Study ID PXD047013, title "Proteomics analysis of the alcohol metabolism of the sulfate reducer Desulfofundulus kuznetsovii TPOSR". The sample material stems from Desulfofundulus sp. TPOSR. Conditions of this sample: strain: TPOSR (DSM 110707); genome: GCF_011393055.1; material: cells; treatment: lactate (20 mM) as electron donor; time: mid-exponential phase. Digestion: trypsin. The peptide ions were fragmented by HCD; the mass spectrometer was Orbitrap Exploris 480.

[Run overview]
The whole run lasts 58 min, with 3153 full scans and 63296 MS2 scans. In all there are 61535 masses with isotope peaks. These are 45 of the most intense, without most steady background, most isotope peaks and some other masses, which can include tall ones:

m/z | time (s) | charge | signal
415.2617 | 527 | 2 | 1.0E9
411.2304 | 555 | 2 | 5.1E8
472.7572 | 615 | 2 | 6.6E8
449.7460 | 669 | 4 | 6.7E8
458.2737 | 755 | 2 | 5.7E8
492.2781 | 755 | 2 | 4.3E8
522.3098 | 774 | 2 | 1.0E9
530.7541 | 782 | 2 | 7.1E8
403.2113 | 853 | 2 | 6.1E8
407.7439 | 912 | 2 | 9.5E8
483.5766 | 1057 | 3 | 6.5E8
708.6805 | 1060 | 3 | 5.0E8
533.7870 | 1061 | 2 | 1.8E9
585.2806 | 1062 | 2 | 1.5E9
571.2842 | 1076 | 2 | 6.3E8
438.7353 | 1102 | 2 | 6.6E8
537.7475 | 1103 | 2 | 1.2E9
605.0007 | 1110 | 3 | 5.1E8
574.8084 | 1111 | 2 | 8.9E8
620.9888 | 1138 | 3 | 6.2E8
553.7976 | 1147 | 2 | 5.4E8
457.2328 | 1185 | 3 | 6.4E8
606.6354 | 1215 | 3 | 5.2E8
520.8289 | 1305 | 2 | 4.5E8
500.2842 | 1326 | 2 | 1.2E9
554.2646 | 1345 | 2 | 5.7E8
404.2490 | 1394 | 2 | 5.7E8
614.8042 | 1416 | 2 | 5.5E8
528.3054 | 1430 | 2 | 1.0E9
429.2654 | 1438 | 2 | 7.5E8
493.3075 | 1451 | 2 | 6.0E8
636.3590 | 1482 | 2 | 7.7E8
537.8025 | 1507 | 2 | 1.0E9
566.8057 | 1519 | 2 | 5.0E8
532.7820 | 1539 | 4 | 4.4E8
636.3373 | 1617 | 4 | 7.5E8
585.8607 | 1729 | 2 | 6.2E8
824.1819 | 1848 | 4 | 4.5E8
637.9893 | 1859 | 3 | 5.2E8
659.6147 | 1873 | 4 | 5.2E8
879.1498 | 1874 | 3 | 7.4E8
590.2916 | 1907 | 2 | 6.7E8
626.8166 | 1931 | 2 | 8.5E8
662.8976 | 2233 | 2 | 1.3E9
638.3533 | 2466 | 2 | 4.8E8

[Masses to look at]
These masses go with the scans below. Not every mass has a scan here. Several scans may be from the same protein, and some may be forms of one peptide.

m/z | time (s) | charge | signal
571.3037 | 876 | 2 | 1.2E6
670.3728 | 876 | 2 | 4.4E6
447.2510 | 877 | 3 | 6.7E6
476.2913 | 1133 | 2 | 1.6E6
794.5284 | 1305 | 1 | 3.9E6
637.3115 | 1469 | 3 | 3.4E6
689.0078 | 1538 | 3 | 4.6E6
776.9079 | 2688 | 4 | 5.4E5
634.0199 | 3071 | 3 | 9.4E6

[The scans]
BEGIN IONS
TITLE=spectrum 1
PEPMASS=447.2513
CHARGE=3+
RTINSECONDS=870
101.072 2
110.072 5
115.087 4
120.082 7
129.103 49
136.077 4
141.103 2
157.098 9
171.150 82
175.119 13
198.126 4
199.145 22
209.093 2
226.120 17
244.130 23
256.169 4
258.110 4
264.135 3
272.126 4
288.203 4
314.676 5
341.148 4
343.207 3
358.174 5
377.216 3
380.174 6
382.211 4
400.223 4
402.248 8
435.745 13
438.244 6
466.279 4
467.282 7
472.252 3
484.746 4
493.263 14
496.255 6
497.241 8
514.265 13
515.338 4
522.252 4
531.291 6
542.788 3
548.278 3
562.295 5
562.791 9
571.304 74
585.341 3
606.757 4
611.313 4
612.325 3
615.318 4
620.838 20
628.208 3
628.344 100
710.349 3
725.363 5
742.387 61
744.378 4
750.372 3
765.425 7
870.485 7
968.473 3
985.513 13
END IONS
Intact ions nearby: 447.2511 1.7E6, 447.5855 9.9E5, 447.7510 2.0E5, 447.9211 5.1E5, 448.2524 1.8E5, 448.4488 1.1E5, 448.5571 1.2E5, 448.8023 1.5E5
Best match: VVGVDKNPENLR
Confidence in the match: 99%
Source protein: Prephenate dehydrogenase (SAMN02745219_02017, A0A1M6HH76, Desulfofundulus thermosubterraneus)
Fragment matches:
mz,ion
129.10,int(VG-CO)
157.10,int(VG)
171.15,a2
175.12,y1
199.15,b2
244.13,int(DK)
256.17,b3
272.13,int(GVD)
288.20,y2
314.68,y5^2
341.15,int(NPE)
358.17,int(DKN)
400.22,int(GVDK)
402.25,y3
435.75,y7^2
484.75,y8-NH3^2
493.26,y8^2
514.27,y4-NH3
531.29,y4
542.79,y9^2
562.30,y10-H2O^2
562.79,y10-NH3^2
571.30,y10^2
611.31,y5-NH3
612.33,y11-NH3^2
620.84,y11^2
628.34,y5
725.36,y6-NH3
742.39,y6
870.49,y7
985.51,y8

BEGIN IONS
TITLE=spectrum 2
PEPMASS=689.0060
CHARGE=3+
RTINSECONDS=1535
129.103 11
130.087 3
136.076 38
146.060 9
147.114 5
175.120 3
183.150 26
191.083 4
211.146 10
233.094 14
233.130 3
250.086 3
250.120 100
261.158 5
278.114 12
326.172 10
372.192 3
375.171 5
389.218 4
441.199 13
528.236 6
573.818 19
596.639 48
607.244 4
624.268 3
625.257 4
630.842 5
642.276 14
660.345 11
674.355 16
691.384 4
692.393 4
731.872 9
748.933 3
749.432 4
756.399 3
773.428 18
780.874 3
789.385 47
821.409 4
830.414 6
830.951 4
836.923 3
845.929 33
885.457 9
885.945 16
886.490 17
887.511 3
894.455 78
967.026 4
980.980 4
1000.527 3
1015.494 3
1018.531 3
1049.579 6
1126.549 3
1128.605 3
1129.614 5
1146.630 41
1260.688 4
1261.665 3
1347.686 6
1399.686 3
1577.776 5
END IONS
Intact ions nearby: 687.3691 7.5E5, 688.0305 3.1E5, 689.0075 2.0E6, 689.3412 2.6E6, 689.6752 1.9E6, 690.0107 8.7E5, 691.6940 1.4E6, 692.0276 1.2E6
Best match: NYPLDDSNPYIIRDQNK
Confidence in the match: 99%
Source protein: 4Fe-4S dicluster domain-containing protein (GFC01_00110, A0A6N7IM53, Desulfofundulus thermobenzoicus)
Fragment matches:
mz,ion
129.10,y1-H2O
130.09,y1-NH3
136.08,imm. Y
147.11,y1
183.15,int(PL-CO)
211.15,int(PL)
250.12,a2
261.16,y2
278.11,b2
326.17,int(PLD)
372.19,y3-NH3
375.17,b3
389.22,y3
441.20,int(PLDD)
528.24,int(PLDDS)
573.82,y9^2
596.64,y15^3
630.84,y10^2
642.28,int(PLDDSN)
660.35,y5
674.36,y11^2
731.87,y12^2
756.40,y6-NH3
773.43,y6
780.87,y13-NH3^2
789.39,y13^2
836.92,y14-H2O^2
845.93,y14^2
885.46,y15-H2O^2
885.95,y15-NH3^2
894.46,y15^2
1049.58,y8
1128.61,y9-H2O
1129.61,y9-NH3
1146.63,y9
1260.69,y10
1347.69,y11
1577.78,y13

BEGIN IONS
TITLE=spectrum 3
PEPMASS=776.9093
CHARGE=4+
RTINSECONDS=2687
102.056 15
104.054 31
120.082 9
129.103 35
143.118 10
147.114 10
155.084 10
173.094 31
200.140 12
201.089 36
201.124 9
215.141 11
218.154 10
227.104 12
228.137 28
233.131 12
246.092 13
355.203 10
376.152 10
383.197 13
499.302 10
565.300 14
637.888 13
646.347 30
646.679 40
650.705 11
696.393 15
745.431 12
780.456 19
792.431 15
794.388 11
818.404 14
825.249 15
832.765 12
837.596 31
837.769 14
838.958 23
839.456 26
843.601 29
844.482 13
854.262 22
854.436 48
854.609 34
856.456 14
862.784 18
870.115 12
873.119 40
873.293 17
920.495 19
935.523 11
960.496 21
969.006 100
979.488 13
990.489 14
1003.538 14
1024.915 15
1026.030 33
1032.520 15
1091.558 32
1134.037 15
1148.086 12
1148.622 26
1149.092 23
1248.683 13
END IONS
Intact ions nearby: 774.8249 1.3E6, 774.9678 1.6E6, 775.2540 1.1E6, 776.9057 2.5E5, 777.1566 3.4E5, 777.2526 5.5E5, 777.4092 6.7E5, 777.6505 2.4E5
Best match: INPEGVSLIMNPYDEFAVEEALRIKEK
Confidence in the match: 90%
Source protein: Electron transfer flavoprotein domain-containing protein (SAMN02745219_00001, A0A1M6A4J1, Desulfofundulus thermosubterraneus)
Fragment matches:
mz,ion
102.06,imm. E
104.05,imm. M
120.08,imm. F
129.10,y1-H2O
147.11,y1
200.14,a2
228.14,b2
376.15,int(PYD)
383.20,int(PEGV)
646.35,y16^3
646.68,y16^3+i
792.43,b8-H2O
838.96,y14^2
839.46,y14^2+i
920.50,y15^2
960.50,y16-NH3^2
969.01,y16^2
1026.03,y17^2
1091.56,y18^2
1148.09,y19^2

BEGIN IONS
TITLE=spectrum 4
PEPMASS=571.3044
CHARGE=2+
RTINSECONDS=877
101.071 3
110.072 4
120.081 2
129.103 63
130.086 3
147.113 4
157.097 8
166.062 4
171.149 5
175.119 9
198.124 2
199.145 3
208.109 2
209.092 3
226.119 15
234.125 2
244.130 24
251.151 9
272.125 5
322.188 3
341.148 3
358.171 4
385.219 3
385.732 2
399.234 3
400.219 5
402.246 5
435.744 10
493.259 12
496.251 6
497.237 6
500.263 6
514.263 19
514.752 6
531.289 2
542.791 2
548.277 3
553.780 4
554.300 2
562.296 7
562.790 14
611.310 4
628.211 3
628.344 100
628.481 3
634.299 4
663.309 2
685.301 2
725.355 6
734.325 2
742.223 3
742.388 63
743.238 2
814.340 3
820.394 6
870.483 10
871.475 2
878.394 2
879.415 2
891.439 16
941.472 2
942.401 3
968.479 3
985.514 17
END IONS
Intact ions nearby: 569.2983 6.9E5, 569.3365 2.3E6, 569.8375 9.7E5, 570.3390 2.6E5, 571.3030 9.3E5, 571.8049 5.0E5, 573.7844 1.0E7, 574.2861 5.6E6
Against scan 1, this peptide measures about 198.14 Da lighter. The two peak together, so the shorter may have broken off the longer in the ion source. Recurring here: that scan's y4, y5, y6, y7, y7^2, y8, y8^2 and y9^2.
Best match: GVDKNPENLR
Confidence in the match: 99%
Source protein: Prephenate dehydrogenase (SAMN02745219_02017, A0A1M6HH76, Desulfofundulus thermosubterraneus)
Fragment matches:
mz,ion
129.10,a2
157.10,b2
175.12,y1
244.13,a3
272.13,b3
341.15,int(NPE)
358.17,int(DKN)
385.22,y3-NH3
400.22,b4
402.25,y3
435.74,y7^2
493.26,y8^2
496.25,b5-H2O
497.24,b5-NH3
514.26,b5
531.29,y4
542.79,y9^2
562.30,precursor-H2O^2
562.79,precursor-NH3^2
611.31,b6
628.34,y5
725.36,y6-NH3
742.39,y6
870.48,y7
968.48,y8-NH3
985.51,y8

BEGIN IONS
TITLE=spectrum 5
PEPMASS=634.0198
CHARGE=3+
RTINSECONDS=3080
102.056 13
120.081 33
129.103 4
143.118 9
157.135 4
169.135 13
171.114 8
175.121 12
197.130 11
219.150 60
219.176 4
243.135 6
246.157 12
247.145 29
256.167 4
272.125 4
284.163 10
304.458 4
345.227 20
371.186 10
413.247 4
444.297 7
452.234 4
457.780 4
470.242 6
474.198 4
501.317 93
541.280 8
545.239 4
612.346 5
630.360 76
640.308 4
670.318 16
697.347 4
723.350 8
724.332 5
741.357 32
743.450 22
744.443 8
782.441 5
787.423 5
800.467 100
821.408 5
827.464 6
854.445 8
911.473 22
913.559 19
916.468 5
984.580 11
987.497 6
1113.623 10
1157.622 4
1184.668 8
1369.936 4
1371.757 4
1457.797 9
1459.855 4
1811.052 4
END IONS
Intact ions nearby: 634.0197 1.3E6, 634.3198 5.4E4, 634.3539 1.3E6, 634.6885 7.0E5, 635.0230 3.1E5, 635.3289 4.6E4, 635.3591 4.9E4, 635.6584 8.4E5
Best match: unidentified

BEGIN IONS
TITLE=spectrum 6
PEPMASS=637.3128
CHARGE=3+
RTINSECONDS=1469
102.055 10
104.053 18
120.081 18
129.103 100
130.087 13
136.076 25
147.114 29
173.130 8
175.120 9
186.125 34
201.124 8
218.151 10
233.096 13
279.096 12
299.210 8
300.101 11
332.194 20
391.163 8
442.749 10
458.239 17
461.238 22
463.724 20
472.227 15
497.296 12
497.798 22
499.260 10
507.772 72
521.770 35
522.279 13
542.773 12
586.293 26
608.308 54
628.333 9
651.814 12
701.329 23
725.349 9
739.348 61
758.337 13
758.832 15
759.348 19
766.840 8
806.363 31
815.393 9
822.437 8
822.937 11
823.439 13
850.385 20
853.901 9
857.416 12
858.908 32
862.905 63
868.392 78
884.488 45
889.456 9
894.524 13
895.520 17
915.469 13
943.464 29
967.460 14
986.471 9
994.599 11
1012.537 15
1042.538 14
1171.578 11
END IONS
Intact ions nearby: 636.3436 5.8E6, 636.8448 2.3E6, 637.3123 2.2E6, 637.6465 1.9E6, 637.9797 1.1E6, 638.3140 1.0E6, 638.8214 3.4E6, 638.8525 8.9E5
Best match: none found

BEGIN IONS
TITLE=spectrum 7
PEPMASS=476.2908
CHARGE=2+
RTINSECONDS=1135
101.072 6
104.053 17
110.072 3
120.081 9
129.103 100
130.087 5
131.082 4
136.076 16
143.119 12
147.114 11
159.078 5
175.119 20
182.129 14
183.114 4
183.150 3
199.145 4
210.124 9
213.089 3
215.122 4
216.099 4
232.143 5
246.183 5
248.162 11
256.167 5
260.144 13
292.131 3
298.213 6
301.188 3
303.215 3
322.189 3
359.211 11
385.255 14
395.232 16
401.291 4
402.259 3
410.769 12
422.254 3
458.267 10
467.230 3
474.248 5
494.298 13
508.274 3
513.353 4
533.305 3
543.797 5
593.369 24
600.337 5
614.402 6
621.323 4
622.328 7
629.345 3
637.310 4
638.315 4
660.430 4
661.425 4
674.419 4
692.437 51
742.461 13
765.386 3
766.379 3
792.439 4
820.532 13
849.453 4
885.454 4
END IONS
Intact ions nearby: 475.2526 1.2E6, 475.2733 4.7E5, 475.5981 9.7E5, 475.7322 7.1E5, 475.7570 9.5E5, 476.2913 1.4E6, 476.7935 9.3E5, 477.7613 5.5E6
Best match: MKVVVFTK
Confidence in the match: 99%
Source protein: Electron transfer flavoprotein domain-containing protein (SAMN02745219_00001, A0A1M6A4J1, Desulfofundulus thermosubterraneus)
Fragment matches:
mz,ion
104.05,imm. M
120.08,imm. F
129.10,y1-H2O
130.09,y1-NH3
147.11,y1
248.16,y2
260.14,b2
298.21,int(VVV)
359.21,b3
395.23,y3
402.26,y7-NH3^2
410.77,y7^2
494.30,y4
593.37,y5
674.42,y6-H2O
692.44,y6
820.53,y7

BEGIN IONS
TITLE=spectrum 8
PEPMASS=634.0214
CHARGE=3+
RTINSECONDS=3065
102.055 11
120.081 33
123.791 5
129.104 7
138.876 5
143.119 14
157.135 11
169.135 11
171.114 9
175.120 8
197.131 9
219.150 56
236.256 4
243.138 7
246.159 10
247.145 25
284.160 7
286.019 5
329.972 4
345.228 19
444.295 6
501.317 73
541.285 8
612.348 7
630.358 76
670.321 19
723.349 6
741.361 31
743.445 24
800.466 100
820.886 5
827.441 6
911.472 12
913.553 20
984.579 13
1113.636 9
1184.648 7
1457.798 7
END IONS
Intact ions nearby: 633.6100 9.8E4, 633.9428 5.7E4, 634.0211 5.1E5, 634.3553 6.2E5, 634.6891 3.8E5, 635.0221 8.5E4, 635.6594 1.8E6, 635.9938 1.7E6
Best match: not identified

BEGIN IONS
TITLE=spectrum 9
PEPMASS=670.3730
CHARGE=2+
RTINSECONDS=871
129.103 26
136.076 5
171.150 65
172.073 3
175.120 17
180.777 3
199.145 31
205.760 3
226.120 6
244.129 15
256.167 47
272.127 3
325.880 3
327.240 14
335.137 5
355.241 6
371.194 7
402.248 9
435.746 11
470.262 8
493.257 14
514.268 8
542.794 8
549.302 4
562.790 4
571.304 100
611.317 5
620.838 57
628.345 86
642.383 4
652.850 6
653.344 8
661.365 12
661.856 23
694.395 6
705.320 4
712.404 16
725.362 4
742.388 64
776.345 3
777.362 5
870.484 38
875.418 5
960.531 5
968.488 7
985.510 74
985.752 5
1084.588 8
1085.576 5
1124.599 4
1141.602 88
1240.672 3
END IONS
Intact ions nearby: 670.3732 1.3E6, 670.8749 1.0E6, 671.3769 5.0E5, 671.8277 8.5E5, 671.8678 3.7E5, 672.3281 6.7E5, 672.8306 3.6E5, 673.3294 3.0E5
Same neutral mass as scan 1, in a different charge state and at about the same time. Shared peaks include scan 1's y6, y7, y7^2, y8, y8^2, y9^2, y10^2 and y11^2.
Best match: VVGVDKNPENLR
Confidence in the match: 99%
Source protein: Prephenate dehydrogenase (SAMN02745219_02017, A0A1M6HH76, Desulfofundulus thermosubterraneus)
Fragment matches:
mz,ion
171.15,a2
175.12,y1
199.15,b2
244.13,int(DK)
256.17,b3
272.13,int(GVD)
371.19,int(VGVD)
402.25,y3
435.75,y7^2
470.26,b5
493.26,y8^2
514.27,y4-NH3
542.79,y9^2
562.79,y10-NH3^2
571.30,y10^2
611.32,y5-NH3
620.84,y11^2
628.35,y5
661.37,precursor-H2O^2
661.86,precursor-NH3^2
694.40,b7-H2O
712.40,b7
725.36,y6-NH3
742.39,y6
870.48,y7
968.49,y8-NH3
985.51,y8
1084.59,y9
1141.60,y10
1240.67,y11

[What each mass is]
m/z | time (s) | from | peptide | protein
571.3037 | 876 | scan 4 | GVDKNPENLR | Prephenate dehydrogenase (A0A1M6HH76)
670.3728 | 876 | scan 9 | VVGVDKNPENLR | Prephenate dehydrogenase (A0A1M6HH76)
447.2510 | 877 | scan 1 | VVGVDKNPENLR | Prephenate dehydrogenase (A0A1M6HH76)
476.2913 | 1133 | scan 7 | MKVVVFTK | Electron transfer flavoprotein domain-containing protein (A0A1M6A4J1)
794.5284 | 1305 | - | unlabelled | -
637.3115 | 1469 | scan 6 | unlabelled | -
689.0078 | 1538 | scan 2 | NYPLDDSNPYIIRDQNK | 4Fe-4S dicluster domain-containing protein (A0A6N7IM53)
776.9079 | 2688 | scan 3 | INPEGVSLIMNPYDEFAVEEALRIKEK | Electron transfer flavoprotein domain-containing protein (A0A1M6A4J1)
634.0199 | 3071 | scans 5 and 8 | unlabelled | -

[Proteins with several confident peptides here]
- Scans 1, 4 and 9: 2 peptides of Prephenate dehydrogenase (SAMN02745219_02017, A0A1M6HH76, Desulfofundulus thermosubterraneus). These scans cover residues 30-41 of its 364 residues.
- Scans 3 and 7: 2 peptides of Electron transfer flavoprotein domain-containing protein (SAMN02745219_00001, A0A1M6A4J1, Desulfofundulus thermosubterraneus). These scans cover residues 1-8 and 25-51 of its 106 residues.